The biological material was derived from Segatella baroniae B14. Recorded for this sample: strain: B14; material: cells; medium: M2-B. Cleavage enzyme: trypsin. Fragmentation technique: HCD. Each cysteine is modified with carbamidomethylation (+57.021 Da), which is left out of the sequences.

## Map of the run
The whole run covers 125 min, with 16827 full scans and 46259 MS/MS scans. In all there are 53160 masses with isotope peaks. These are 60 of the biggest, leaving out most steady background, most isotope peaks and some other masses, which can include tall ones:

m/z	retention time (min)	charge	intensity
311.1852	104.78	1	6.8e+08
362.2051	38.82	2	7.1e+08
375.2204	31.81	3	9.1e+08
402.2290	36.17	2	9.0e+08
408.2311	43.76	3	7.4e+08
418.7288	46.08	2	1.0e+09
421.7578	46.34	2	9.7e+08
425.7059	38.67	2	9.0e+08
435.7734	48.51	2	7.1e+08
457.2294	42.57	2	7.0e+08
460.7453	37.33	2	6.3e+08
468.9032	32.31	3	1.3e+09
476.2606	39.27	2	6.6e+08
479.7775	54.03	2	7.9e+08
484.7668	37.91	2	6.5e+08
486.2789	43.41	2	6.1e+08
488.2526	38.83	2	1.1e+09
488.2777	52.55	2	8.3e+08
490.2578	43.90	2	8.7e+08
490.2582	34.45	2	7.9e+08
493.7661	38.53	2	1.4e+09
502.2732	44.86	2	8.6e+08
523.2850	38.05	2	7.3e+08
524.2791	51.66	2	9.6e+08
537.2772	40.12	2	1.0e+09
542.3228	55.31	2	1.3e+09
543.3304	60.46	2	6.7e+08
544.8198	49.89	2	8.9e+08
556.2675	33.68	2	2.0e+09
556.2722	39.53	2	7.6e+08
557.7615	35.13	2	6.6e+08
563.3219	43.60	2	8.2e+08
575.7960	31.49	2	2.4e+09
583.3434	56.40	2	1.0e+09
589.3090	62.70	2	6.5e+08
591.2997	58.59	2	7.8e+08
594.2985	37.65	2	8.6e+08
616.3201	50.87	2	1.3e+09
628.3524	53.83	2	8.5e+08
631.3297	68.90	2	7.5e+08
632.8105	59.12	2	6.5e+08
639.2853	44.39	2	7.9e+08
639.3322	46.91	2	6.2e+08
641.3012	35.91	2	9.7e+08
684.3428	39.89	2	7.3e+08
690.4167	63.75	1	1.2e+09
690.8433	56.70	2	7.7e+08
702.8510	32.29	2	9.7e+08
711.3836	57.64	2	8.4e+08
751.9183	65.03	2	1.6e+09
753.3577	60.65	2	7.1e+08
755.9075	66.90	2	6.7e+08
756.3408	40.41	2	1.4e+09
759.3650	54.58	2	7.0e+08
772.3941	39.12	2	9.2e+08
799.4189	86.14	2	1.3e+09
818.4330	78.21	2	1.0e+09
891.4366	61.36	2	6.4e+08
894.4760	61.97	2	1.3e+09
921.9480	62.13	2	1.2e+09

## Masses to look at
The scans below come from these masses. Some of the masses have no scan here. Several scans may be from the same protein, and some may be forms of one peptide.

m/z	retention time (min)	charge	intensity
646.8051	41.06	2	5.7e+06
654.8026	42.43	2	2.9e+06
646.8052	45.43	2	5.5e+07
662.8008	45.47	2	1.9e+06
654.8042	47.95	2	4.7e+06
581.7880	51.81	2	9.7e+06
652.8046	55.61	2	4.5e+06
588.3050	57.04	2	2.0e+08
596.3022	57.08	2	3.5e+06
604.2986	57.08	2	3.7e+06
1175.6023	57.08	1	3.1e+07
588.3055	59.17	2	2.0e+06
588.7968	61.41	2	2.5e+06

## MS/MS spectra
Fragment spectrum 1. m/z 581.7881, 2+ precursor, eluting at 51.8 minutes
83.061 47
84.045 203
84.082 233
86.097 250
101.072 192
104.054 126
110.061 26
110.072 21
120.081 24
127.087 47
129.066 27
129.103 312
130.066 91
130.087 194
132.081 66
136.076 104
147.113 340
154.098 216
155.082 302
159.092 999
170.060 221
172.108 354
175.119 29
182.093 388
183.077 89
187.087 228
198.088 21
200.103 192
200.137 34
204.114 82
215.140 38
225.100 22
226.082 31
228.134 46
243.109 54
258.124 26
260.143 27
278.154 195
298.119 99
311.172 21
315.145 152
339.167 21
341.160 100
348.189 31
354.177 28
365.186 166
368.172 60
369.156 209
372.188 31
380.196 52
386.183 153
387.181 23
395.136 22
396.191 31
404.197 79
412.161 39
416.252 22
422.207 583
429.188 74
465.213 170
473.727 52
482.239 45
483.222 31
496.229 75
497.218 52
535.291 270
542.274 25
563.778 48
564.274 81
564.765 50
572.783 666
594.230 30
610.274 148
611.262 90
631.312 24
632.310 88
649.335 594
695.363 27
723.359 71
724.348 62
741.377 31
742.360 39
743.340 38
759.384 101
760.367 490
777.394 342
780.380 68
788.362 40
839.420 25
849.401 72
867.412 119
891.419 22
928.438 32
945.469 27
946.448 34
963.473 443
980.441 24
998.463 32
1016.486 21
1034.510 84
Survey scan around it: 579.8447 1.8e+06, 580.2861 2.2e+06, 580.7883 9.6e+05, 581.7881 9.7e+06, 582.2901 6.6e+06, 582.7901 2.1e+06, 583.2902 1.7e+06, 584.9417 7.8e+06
Assignment: QAWQNIGSMK
Assignment confidence: very strong, 99%
Protein: Outer membrane protein (PBR_0332, D8DXY3, Segatella baroniae)
Assignments: 84.045 -> Imm-Q-NH3; 84.082 -> Imm-K-NH3; 86.097 -> Imm-L/I; 101.072 -> a1; 104.054 -> Imm-M; 129.103 -> y1-H2O; 130.087 -> y1-NH3; 147.113 -> y1; 159.092 -> Imm-W; 172.108 -> a2; 182.093 -> b2-H2O; 183.077 -> b2-NH3; 200.103 -> b2; 228.134 -> NI internal; 243.109 -> QN internal; 258.124 -> AW internal; 260.143 -> y2-H2O; 278.154 -> y2; 315.145 -> WQ internal; 365.186 -> y3; 368.172 -> b3-H2O; 369.156 -> b3-NH3; 372.188 -> NIGS internal; 380.196 -> y7-H2O 2+; 386.183 -> b3; 404.197 -> y4-H2O; 422.207 -> y4; 429.188 -> WQN internal; 473.727 -> y8-NH3 2+; 482.239 -> y8 2+; 496.229 -> b4-H2O; 497.218 -> b4-NH3; 535.291 -> y5; 542.274 -> WQNI internal; 572.783 -> prec-H2O 2+; 610.274 -> b5-H2O; 611.262 -> b5-NH3; 632.310 -> y6-NH3; 649.335 -> y6; 723.359 -> b6-H2O; 724.348 -> b6-NH3; 741.377 -> b6; 759.384 -> y7-H2O; 760.367 -> y7-NH3; 777.394 -> y7; 780.380 -> b7-H2O; 867.412 -> b8-H2O; 945.469 -> y8-H2O; 946.448 -> y8-NH3; 963.473 -> y8; 1034.510 -> y9

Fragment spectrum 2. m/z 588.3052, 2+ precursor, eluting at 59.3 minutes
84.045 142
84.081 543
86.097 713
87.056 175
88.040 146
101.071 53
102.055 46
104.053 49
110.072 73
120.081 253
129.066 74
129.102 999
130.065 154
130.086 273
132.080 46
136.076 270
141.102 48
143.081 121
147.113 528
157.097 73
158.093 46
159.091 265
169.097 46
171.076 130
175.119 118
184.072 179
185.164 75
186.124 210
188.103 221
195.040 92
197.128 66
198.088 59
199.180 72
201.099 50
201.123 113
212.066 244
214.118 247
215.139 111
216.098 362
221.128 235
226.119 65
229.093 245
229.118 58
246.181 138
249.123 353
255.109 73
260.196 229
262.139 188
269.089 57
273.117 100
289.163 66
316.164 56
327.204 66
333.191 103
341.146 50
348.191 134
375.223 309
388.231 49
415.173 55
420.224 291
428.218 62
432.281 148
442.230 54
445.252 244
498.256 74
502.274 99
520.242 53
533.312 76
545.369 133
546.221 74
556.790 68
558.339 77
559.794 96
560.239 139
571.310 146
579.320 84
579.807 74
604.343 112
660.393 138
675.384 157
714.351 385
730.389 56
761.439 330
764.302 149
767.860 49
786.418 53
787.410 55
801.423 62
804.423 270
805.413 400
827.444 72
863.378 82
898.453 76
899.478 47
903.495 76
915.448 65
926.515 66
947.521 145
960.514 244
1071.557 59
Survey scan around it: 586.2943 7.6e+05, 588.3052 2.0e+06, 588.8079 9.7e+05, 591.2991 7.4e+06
Assignment: NTGVEAAISWK
Assignment confidence: very strong, 99%
Protein: Outer membrane protein (PBR_0332, D8DXY3, Segatella baroniae)
Assignments: 84.045 -> Imm-E-H2O; 84.081 -> Imm-K-NH3; 86.097 -> Imm-L/I; 87.056 -> a1; 102.055 -> Imm-E; 129.102 -> y1-H2O; 130.086 -> y1-NH3; 147.113 -> y1; 159.091 -> Imm-W; 188.103 -> a2; 198.088 -> b2-H2O; 216.098 -> b2; 255.109 -> b3-H2O; 273.117 -> b3; 316.164 -> y2-NH3; 333.191 -> y2; 420.224 -> y3; 533.312 -> y4; 604.343 -> y5; 675.384 -> y6; 786.418 -> y7-H2O; 804.423 -> y7; 903.495 -> y8; 960.514 -> y9

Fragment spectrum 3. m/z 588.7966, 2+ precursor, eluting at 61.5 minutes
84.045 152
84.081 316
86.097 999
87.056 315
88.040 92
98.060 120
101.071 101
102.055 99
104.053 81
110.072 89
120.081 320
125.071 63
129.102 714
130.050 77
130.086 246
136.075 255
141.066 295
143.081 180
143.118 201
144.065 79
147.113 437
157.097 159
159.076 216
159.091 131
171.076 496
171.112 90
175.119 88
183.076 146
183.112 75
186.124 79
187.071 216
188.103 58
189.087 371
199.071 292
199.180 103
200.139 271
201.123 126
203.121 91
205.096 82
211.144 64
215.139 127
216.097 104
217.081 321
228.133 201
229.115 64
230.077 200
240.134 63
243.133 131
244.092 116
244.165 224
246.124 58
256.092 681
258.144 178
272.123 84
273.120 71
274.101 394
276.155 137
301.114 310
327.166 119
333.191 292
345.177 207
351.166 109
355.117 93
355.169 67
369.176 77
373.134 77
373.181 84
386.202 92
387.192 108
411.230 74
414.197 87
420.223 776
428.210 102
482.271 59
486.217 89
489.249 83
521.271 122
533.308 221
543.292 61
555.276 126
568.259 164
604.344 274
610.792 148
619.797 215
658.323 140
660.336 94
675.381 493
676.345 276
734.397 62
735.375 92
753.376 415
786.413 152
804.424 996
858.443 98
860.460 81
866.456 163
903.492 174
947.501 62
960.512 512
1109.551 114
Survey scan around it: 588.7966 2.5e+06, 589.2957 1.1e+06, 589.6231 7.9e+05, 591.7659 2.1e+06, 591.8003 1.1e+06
Against scan 2, this peptide measures about 0.98 Da heavier. Recurring here: scan 2's y2, y3, y4, y5, y6, y7, y8 and y9. Moved by the same mass: scan 2's b2 to 217.081, b3 to 274.101.
Assignment: N[+0.9840]TGVEAAISWK
Assignment confidence: very strong, 98%
Protein: Outer membrane protein (PBR_0332, D8DXY3, Segatella baroniae)
Assignments: 84.045 -> Imm-E-H2O; 84.081 -> Imm-K-NH3; 86.097 -> Imm-L/I; 88.040 -> a1; 102.055 -> Imm-E; 129.102 -> y1-H2O; 130.086 -> y1-NH3; 147.113 -> y1; 159.091 -> Imm-W; 189.087 -> a2; 199.071 -> b2-H2O; 217.081 -> b2; 240.134 -> TGV-H2O internal; 256.092 -> b3-H2O; 258.144 -> TGV internal; 272.123 -> EAA internal; 274.101 -> b3; 333.191 -> y2; 420.223 -> y3; 533.308 -> y4; 604.344 -> y5; 675.381 -> y6; 786.413 -> y7-H2O; 804.424 -> y7; 903.492 -> y8; 960.512 -> y9

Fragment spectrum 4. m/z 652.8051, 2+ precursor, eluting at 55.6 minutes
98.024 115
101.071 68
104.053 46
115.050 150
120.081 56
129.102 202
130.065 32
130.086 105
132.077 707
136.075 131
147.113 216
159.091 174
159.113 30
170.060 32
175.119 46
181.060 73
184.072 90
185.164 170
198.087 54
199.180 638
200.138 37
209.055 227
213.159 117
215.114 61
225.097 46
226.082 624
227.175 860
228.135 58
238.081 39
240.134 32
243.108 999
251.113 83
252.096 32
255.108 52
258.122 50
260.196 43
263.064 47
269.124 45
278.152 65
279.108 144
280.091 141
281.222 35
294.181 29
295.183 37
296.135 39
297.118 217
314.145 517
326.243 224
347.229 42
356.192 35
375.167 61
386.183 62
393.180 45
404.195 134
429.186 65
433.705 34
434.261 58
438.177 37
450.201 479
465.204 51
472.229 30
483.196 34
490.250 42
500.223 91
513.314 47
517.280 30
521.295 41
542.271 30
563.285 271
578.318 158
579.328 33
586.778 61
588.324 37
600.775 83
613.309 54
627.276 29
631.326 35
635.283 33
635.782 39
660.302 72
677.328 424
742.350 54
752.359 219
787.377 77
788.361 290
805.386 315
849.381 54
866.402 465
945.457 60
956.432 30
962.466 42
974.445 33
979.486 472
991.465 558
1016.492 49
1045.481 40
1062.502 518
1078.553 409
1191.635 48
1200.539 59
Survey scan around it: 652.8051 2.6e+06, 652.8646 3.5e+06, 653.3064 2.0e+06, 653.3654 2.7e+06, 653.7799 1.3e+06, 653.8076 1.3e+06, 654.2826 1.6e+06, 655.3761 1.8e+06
Relative to scan 1, this peptide measures about 142.03 Da heavier. Shared peaks include scan 1's y1 and y2. Shifted by that mass: scan 1's y5 to 677.328 (y6 here).
Assignment: NQAWQNIGS[+27.9949]MK
Assignment confidence: strong, 90%
Protein: Outer membrane protein (PBR_0332, D8DXY3, Segatella baroniae)
Assignments: 101.071 -> Imm-Q; 104.053 -> Imm-M; 129.102 -> y1-H2O; 130.086 -> y1-NH3; 147.113 -> y1; 159.091 -> Imm-W; 200.138 -> NI-CO internal; 215.114 -> a2; 225.097 -> b2-H2O; 226.082 -> b2-NH3; 228.135 -> NI internal; 243.108 -> b2; 258.122 -> AW internal; 278.152 -> y2; 296.135 -> b3-H2O; 297.118 -> b3-NH3; 314.145 -> b3; 356.192 -> QNI internal; 375.167 -> y3-H2O; 386.183 -> QAW internal; 393.180 -> y3; 429.186 -> WQN internal; 450.201 -> y4; 472.229 -> a4; 483.196 -> b4-NH3; 500.223 -> b4; 542.271 -> WQNI internal; 563.285 -> y5; 586.778 -> y10-H2O 2+; 660.302 -> y6-NH3; 677.328 -> y6; 787.377 -> y7-H2O; 788.361 -> y7-NH3; 805.386 -> y7; 974.445 -> y8-NH3; 991.465 -> y8; 1045.481 -> y9-NH3; 1062.502 -> y9

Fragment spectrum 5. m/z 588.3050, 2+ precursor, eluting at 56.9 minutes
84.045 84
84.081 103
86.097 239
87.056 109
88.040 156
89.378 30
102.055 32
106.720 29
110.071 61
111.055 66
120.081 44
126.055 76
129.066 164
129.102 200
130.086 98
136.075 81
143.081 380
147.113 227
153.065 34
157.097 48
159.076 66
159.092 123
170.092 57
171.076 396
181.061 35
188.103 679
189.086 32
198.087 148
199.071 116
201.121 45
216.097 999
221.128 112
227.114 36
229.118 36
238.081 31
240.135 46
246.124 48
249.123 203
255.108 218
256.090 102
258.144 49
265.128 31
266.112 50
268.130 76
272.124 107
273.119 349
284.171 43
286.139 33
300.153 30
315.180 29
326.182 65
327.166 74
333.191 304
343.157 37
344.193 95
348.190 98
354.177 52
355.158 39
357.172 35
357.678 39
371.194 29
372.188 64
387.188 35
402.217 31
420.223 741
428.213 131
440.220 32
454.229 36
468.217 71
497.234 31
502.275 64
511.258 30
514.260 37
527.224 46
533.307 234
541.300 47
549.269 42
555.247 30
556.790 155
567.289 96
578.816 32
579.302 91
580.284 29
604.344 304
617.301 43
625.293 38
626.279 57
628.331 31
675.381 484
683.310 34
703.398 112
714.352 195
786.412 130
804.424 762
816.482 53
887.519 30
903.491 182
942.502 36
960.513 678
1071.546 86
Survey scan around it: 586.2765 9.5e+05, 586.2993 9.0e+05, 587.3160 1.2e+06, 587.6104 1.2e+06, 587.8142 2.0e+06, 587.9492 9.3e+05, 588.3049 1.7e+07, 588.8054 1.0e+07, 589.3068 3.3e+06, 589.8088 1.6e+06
The same precursor as scan 2, but 2 min earlier. The peaks in common include that scan's y2, y3, y4, y5, y6, y7, y8 and y9.
Assignment: NTGVEAAISWK
Assignment confidence: very strong, 99%
Protein: Outer membrane protein (PBR_0332, D8DXY3, Segatella baroniae)
Assignments: 84.045 -> Imm-E-H2O; 84.081 -> Imm-K-NH3; 86.097 -> Imm-L/I; 87.056 -> a1; 102.055 -> Imm-E; 129.102 -> y1-H2O; 130.086 -> y1-NH3; 143.081 -> AA internal; 147.113 -> y1; 157.097 -> GV internal; 159.076 -> TG internal; 159.092 -> Imm-W; 188.103 -> a2; 198.087 -> b2-H2O; 199.071 -> b2-NH3; 201.121 -> IS internal; 216.097 -> b2; 229.118 -> VE internal; 240.135 -> TGV-H2O internal; 255.108 -> b3-H2O; 256.090 -> b3-NH3; 258.144 -> TGV internal; 268.130 -> GVE-H2O internal; 272.124 -> EAA internal; 273.119 -> b3; 286.139 -> GVE internal; 300.153 -> VEA internal; 315.180 -> y2-H2O; 333.191 -> y2; 344.193 -> a4; 354.177 -> b4-H2O; 355.158 -> b4-NH3; 371.194 -> VEAA internal; 372.188 -> b4; 387.188 -> TGVE internal; 402.217 -> y3-H2O; 420.223 -> y3; 533.307 -> y4; 579.302 -> prec-H2O 2+; 604.344 -> y5; 625.293 -> b7-H2O; 626.279 -> b7-NH3; 675.381 -> y6; 786.412 -> y7-H2O; 804.424 -> y7; 903.491 -> y8; 942.502 -> y9-H2O; 960.513 -> y9

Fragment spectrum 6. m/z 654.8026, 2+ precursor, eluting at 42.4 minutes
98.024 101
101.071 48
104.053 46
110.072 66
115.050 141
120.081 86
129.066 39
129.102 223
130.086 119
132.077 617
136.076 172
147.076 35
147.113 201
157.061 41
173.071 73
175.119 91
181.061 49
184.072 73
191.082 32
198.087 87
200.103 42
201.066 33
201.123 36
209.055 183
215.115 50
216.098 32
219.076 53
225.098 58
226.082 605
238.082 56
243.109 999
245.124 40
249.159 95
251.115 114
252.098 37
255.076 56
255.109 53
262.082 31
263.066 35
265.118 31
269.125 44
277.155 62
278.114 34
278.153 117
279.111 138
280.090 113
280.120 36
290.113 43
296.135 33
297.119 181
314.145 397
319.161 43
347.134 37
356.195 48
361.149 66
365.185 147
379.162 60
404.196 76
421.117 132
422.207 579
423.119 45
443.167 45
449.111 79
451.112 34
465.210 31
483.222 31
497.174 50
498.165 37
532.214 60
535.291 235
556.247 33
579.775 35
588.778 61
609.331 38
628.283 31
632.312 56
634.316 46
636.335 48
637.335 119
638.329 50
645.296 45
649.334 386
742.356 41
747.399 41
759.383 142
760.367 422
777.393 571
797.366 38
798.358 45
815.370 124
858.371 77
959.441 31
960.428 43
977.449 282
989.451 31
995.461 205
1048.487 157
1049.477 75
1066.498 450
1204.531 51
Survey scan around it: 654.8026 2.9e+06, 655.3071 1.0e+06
Relative to scan 4, this peptide measures about 3.99 Da heavier. The peaks in common include that scan's b2, b3, y1 and y2. Moved by the same mass: scan 4's y8 to 995.461, y9 to 1066.498.
Assignment: NQAW[+31.9898]QNIGSMK
Assignment confidence: strong, 90%
Protein: Outer membrane protein (PBR_0332, D8DXY3, Segatella baroniae)
Assignments: 101.071 -> Imm-Q; 104.053 -> Imm-M; 129.102 -> y1-H2O; 130.086 -> y1-NH3; 147.113 -> y1; 200.103 -> QA internal; 215.115 -> a2; 225.098 -> b2-H2O; 226.082 -> b2-NH3; 243.109 -> b2; 278.153 -> y2; 290.113 -> AW[+31.9898] internal; 296.135 -> b3-H2O; 297.119 -> b3-NH3; 314.145 -> b3; 347.134 -> W[+31.9898]Q internal; 356.195 -> QNI internal; 365.185 -> y3; 404.196 -> y4-H2O; 422.207 -> y4; 532.214 -> b4; 535.291 -> y5; 588.778 -> y10-H2O 2+; 632.312 -> y6-NH3; 649.334 -> y6; 759.383 -> y7-H2O; 760.367 -> y7-NH3; 777.393 -> y7; 977.449 -> y8-H2O; 995.461 -> y8; 1048.487 -> y9-H2O; 1049.477 -> y9-NH3; 1066.498 -> y9

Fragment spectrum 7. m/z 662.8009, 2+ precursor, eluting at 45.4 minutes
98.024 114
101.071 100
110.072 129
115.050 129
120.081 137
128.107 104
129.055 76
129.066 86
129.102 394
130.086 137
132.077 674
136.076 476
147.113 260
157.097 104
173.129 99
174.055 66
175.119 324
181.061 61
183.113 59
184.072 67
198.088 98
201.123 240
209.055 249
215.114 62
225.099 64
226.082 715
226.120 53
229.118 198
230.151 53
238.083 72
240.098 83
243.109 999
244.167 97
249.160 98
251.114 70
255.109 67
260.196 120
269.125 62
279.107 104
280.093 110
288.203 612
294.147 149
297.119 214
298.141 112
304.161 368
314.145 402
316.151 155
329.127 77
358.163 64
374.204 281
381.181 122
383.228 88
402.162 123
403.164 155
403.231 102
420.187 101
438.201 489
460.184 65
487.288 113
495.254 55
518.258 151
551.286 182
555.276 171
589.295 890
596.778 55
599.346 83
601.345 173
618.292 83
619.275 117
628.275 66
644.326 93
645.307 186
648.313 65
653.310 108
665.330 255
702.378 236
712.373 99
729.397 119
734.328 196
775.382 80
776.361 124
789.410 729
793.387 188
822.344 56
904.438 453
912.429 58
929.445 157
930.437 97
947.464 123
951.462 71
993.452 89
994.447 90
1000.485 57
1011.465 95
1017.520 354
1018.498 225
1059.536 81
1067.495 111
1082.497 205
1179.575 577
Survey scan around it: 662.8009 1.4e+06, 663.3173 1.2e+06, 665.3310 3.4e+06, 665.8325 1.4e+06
Against scan 6, the neutral mass is about 16.00 Da heavier. The peaks in common include that scan's b2, b3 and y1. Shifted by that mass: scan 6's y2 to 294.147, y3 to 381.181, y4 to 438.201, y5 to 551.286, y6 to 665.330.
Assignment: NQAW[+31.9898]QNIGSM[+15.9949]K
Assignment confidence: strong, 90%
Protein: Outer membrane protein (PBR_0332, D8DXY3, Segatella baroniae)
Assignments: 101.071 -> Imm-Q; 129.102 -> y1-H2O; 130.086 -> y1-NH3; 147.113 -> y1; 215.114 -> a2; 225.099 -> b2-H2O; 226.082 -> b2-NH3; 230.151 -> y2-CH4SO; 243.109 -> b2; 294.147 -> y2; 297.119 -> b3-NH3; 314.145 -> b3; 374.204 -> y4-CH4SO; 381.181 -> y3; 420.187 -> y4-H2O; 438.201 -> y4; 487.288 -> y5-CH4SO; 551.286 -> y5; 596.778 -> y10-H2O 2+; 665.330 -> y6; 775.382 -> y7-H2O; 776.361 -> y7-NH3; 793.387 -> y7; 947.464 -> y8-CH4SO; 993.452 -> y8-H2O; 994.447 -> y8-H2O isotope; 1011.465 -> y8; 1018.498 -> y9-CH4SO; 1082.497 -> y9

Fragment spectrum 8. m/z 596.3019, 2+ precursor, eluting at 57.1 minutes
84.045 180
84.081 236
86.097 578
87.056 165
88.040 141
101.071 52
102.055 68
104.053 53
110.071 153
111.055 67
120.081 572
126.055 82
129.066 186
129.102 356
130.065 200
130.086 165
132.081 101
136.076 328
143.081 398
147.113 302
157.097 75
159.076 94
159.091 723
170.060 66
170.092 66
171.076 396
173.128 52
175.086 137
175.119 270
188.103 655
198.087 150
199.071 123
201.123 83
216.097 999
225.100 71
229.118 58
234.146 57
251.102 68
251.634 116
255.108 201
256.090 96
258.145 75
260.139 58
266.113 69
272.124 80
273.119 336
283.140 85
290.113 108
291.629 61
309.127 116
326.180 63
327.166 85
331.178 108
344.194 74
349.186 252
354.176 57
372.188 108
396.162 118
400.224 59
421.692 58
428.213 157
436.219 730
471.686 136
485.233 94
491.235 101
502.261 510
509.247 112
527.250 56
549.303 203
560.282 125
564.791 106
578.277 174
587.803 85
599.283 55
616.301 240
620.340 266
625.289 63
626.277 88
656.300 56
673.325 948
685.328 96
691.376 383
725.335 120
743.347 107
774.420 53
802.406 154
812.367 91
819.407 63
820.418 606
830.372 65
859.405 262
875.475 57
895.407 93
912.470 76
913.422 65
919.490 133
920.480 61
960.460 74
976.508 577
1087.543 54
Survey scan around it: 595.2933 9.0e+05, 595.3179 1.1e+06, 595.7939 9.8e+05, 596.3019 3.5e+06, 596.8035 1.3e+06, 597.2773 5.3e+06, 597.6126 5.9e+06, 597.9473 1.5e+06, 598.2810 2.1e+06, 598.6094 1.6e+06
Compared with scan 2, this peptide measures about 15.99 Da heavier. Shared peaks include that scan's b2, b3 and y1. Shifted by that mass: scan 2's y2 to 349.186, y3 to 436.219, y4 to 549.303, y5 to 620.340, y6 to 691.376.
Assignment: NTGVEAAISW[+15.9949]K
Assignment confidence: moderate, 75%
Alternative assignments: none of these [very weak, 25%]
Protein: Outer membrane protein (PBR_0332, D8DXY3, Segatella baroniae), if the peptide is right
Assignments: 84.045 -> Imm-E-H2O; 84.081 -> Imm-K-NH3; 86.097 -> Imm-L/I; 87.056 -> a1; 102.055 -> Imm-E; 129.102 -> y1-H2O; 130.086 -> y1-NH3; 143.081 -> AA internal; 147.113 -> y1; 157.097 -> GV internal; 159.076 -> TG internal; 159.091 -> Imm-W; 173.128 -> IS-CO internal; 188.103 -> a2; 198.087 -> b2-H2O; 199.071 -> b2-NH3; 201.123 -> IS internal; 216.097 -> b2; 229.118 -> VE internal; 255.108 -> b3-H2O; 256.090 -> b3-NH3; 258.145 -> TGV internal; 272.124 -> EAA internal; 273.119 -> b3; 290.113 -> SW[+15.9949] internal; 331.178 -> y2-H2O; 344.194 -> a4; 349.186 -> y2; 354.176 -> b4-H2O; 372.188 -> b4; 436.219 -> y3; 549.303 -> y4; 620.340 -> y5; 625.289 -> b7-H2O; 626.277 -> b7-NH3; 691.376 -> y6; 802.406 -> y7-H2O; 820.418 -> y7; 919.490 -> y8; 976.508 -> y9

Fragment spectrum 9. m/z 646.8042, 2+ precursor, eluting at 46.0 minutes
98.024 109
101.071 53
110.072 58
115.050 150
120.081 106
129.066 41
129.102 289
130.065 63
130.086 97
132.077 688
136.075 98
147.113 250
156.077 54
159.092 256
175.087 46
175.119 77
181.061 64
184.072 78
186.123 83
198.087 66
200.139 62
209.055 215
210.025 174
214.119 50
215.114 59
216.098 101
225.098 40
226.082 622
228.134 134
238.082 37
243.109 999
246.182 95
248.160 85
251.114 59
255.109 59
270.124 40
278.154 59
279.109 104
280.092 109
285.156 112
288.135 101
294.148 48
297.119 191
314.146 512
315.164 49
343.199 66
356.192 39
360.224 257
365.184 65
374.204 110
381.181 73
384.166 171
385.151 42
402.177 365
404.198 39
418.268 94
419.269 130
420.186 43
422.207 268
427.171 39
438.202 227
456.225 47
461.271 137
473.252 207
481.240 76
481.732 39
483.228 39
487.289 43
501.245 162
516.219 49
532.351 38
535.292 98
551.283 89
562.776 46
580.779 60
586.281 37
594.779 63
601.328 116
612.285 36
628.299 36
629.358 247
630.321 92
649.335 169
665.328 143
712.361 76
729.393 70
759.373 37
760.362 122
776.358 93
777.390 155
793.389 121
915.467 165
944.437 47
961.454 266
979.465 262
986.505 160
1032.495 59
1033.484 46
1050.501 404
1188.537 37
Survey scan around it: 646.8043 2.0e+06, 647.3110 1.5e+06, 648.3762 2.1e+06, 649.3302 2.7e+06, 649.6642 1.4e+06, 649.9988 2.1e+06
Relative to scan 7, the neutral mass is about 31.99 Da lighter. Shared peaks include that scan's b3, y1, y2, y3, y4, y5, y6 and y7. Shifted by that mass: scan 7's y8 to 979.465, y9 to 1050.501.
Assignment: NQAWQNIGSM[+15.9949]K
Assignment confidence: moderate, 75%
Alternative assignments: NQAW[+15.9949]QNIGSMK [very weak, 25%]
Protein: Outer membrane protein (PBR_0332, D8DXY3, Segatella baroniae)
Assignments (best match): 101.071 -> Imm-Q; 129.102 -> y1-H2O; 130.086 -> y1-NH3; 147.113 -> y1; 159.092 -> Imm-W; 215.114 -> a2; 225.098 -> b2-H2O; 226.082 -> b2-NH3; 243.109 -> b2; 285.156 -> NIG internal; 294.148 -> y2; 297.119 -> b3-NH3; 314.146 -> b3; 356.192 -> QNI internal; 374.204 -> y4-CH4SO; 381.181 -> y3; 420.186 -> y4-H2O; 438.202 -> y4; 487.289 -> y5-CH4SO; 551.283 -> y5; 580.779 -> y10-H2O 2+; 601.328 -> y6-CH4SO; 665.328 -> y6; 729.393 -> y7-CH4SO; 776.358 -> y7-NH3; 793.389 -> y7; 915.467 -> y8-CH4SO; 961.454 -> y8-H2O; 979.465 -> y8; 986.505 -> y9-CH4SO; 1032.495 -> y9-H2O; 1033.484 -> y9-NH3; 1050.501 -> y9

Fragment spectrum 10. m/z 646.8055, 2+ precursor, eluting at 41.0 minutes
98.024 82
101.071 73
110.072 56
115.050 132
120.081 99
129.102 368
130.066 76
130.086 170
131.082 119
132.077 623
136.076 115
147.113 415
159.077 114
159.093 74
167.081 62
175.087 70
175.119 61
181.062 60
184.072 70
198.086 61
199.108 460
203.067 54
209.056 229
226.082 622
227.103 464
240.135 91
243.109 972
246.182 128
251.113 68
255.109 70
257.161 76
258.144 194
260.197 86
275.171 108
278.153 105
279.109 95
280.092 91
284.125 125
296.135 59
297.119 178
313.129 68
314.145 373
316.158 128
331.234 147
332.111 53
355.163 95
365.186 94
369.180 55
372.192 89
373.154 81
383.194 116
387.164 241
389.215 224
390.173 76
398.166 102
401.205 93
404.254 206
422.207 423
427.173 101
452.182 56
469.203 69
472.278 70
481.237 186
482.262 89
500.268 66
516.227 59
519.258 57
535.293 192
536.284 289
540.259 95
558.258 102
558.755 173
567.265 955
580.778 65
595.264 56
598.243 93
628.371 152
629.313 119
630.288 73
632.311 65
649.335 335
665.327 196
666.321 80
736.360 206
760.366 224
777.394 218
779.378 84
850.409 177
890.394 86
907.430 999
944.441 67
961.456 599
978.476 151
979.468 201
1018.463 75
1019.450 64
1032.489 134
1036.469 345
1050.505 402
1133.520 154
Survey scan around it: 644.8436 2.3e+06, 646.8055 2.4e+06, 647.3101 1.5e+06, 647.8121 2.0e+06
Compared with scan 7, this peptide measures about 31.99 Da lighter. Shared peaks include that scan's b2, b3 and y1. Moved by the same mass: that scan's y8 to 979.468, y9 to 1050.505.
Assignment: NQAW[+15.9949]QNIGSMK
Assignment confidence: strong, 90%
Protein: Outer membrane protein (PBR_0332, D8DXY3, Segatella baroniae)
Assignments: 101.071 -> Imm-Q; 129.102 -> y1-H2O; 130.086 -> y1-NH3; 147.113 -> y1; 159.093 -> Imm-W; 226.082 -> b2-NH3; 240.135 -> IGS-H2O internal; 243.109 -> b2; 258.144 -> IGS internal; 278.153 -> y2; 296.135 -> b3-H2O; 297.119 -> b3-NH3; 314.145 -> b3; 365.186 -> y3; 422.207 -> y4; 481.237 -> y8-H2O 2+; 535.293 -> y5; 580.778 -> y10-H2O 2+; 632.311 -> y6-NH3; 649.335 -> y6; 760.366 -> y7-NH3; 777.394 -> y7; 961.456 -> y8-H2O; 979.468 -> y8; 1032.489 -> y9-H2O; 1050.505 -> y9

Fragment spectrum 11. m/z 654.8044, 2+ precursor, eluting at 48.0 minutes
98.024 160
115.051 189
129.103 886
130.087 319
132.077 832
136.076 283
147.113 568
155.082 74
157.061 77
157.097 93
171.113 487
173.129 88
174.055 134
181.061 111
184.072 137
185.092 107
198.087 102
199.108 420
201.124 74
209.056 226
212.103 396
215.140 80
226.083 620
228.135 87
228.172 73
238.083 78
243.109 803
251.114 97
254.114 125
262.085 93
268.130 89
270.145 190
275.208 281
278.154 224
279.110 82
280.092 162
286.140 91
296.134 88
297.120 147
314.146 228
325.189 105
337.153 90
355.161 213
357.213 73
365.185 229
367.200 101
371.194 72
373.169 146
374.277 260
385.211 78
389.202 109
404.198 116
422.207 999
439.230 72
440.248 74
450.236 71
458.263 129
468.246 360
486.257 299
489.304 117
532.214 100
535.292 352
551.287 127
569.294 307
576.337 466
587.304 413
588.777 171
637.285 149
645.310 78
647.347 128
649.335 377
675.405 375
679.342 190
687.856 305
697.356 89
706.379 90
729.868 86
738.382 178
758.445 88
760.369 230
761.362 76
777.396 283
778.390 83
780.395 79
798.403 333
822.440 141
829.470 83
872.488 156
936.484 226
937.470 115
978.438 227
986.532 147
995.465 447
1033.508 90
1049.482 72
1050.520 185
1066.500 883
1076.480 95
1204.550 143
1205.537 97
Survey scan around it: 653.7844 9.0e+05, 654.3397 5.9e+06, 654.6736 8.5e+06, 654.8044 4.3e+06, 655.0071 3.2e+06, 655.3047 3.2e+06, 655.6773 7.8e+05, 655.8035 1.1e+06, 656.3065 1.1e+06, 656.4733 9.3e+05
Same precursor as scan 6, but 6 min later. Recurring here: scan 6's y2, y3, y4, y5, y6, y7, y8 and y9.
Assignment: NQAW[+31.9898]QNIGSMK
Assignment confidence: strong, 90%
Protein: Outer membrane protein (PBR_0332, D8DXY3, Segatella baroniae)
Assignments: 129.103 -> y1-H2O; 130.087 -> y1-NH3; 147.113 -> y1; 226.083 -> b2-NH3; 243.109 -> b2; 278.154 -> y2; 296.134 -> b3-H2O; 297.120 -> b3-NH3; 314.146 -> b3; 365.185 -> y3; 389.202 -> y7 2+; 404.198 -> y4-H2O; 422.207 -> y4; 532.214 -> b4; 535.292 -> y5; 588.777 -> y10-H2O 2+; 649.335 -> y6; 760.369 -> y7-NH3; 777.396 -> y7; 978.438 -> y8-NH3; 995.465 -> y8; 1049.482 -> y9-NH3; 1066.500 -> y9

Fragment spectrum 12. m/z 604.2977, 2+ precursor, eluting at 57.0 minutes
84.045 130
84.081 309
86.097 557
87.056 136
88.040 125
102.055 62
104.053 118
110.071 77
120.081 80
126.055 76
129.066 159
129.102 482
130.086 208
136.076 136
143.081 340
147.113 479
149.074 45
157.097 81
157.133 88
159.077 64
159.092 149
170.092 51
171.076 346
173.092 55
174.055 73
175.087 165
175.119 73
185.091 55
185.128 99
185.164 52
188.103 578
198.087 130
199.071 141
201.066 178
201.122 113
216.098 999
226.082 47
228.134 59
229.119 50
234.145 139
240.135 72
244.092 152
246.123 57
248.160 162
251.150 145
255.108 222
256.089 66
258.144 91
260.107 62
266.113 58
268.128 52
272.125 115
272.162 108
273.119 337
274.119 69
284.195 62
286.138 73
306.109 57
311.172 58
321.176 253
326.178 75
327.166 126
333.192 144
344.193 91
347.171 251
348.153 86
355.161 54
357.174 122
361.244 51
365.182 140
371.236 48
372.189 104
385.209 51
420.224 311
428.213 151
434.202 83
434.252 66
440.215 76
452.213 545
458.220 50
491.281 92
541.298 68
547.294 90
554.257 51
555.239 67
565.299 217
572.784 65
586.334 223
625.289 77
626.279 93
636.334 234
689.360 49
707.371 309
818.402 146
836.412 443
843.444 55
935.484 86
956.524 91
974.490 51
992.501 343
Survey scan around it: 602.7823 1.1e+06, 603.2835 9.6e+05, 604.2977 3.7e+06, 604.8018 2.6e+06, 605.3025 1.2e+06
Against scan 2, this peptide measures about 31.98 Da heavier. Shared peaks include scan 2's b2, b3 and y1. Moved by the same mass: scan 2's y2 to 365.182, y3 to 452.213, y4 to 565.299, y5 to 636.334, y6 to 707.371.
Assignment: NTGVEAAISW[+31.9898]K
Assignment confidence: strong, 90%
Protein: Outer membrane protein (PBR_0332, D8DXY3, Segatella baroniae)
Assignments: 84.045 -> Imm-E-H2O; 84.081 -> Imm-K-NH3; 86.097 -> Imm-L/I; 87.056 -> a1; 102.055 -> Imm-E; 129.102 -> y1-H2O; 130.086 -> y1-NH3; 143.081 -> AA internal; 147.113 -> y1; 157.097 -> GV internal; 157.133 -> AI-CO internal; 159.077 -> TG internal; 159.092 -> Imm-W; 185.128 -> AI internal; 188.103 -> a2; 198.087 -> b2-H2O; 199.071 -> b2-NH3; 201.122 -> IS internal; 216.098 -> b2; 229.119 -> VE internal; 240.135 -> TGV-H2O internal; 255.108 -> b3-H2O; 258.144 -> TGV internal; 268.128 -> GVE-H2O internal; 272.125 -> EAA internal; 272.162 -> AIS internal; 273.119 -> b3; 286.138 -> GVE internal; 306.109 -> SW[+31.9898] internal; 344.193 -> a4; 347.171 -> y2-H2O; 348.153 -> y2-NH3; 355.161 -> b4-NH3; 357.174 -> GVEA internal; 365.182 -> y2; 372.189 -> b4; 385.209 -> EAAI internal; 434.202 -> y3-H2O; 452.213 -> y3; 554.257 -> b6-H2O; 555.239 -> b6-NH3; 565.299 -> y4; 625.289 -> b7-H2O; 626.279 -> b7-NH3; 636.334 -> y5; 689.360 -> y6-H2O; 707.371 -> y6; 818.402 -> y7-H2O; 836.412 -> y7; 935.484 -> y8; 974.490 -> y9-H2O; 992.501 -> y9

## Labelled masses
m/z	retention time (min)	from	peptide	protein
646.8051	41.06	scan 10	NQAW[+15.9949]QNIGSMK	Outer membrane protein (D8DXY3)
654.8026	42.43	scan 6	NQAW[+31.9898]QNIGSMK	Outer membrane protein (D8DXY3)
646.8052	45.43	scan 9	NQAWQNIGSM[+15.9949]K (site uncertain)	Outer membrane protein (D8DXY3)
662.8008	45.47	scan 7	NQAW[+31.9898]QNIGSM[+15.9949]K	Outer membrane protein (D8DXY3)
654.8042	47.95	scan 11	NQAW[+31.9898]QNIGSMK	Outer membrane protein (D8DXY3)
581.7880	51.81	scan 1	QAWQNIGSMK	Outer membrane protein (D8DXY3)
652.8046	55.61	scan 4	NQAWQNIGS[+27.9949]MK	Outer membrane protein (D8DXY3)
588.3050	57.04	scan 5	NTGVEAAISWK	Outer membrane protein (D8DXY3)
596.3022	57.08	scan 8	NTGVEAAISW[+15.9949]K (uncertain)	Outer membrane protein (D8DXY3), if the peptide is right
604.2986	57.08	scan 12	NTGVEAAISW[+31.9898]K	Outer membrane protein (D8DXY3)
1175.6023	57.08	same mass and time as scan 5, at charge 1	NTGVEAAISWK	Outer membrane protein (D8DXY3)
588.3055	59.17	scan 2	NTGVEAAISWK	Outer membrane protein (D8DXY3)
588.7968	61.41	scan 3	N[+0.9840]TGVEAAISWK	Outer membrane protein (D8DXY3)

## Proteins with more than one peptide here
- Scans 1, 2, 3, 4, 5, 6, 7, 9, 10, 11 and 12: 3 peptides of Outer membrane protein (PBR_0332, D8DXY3, Segatella baroniae). These scans cover residues 755-776 of its 1030 residues. Scan 8 may belong here too.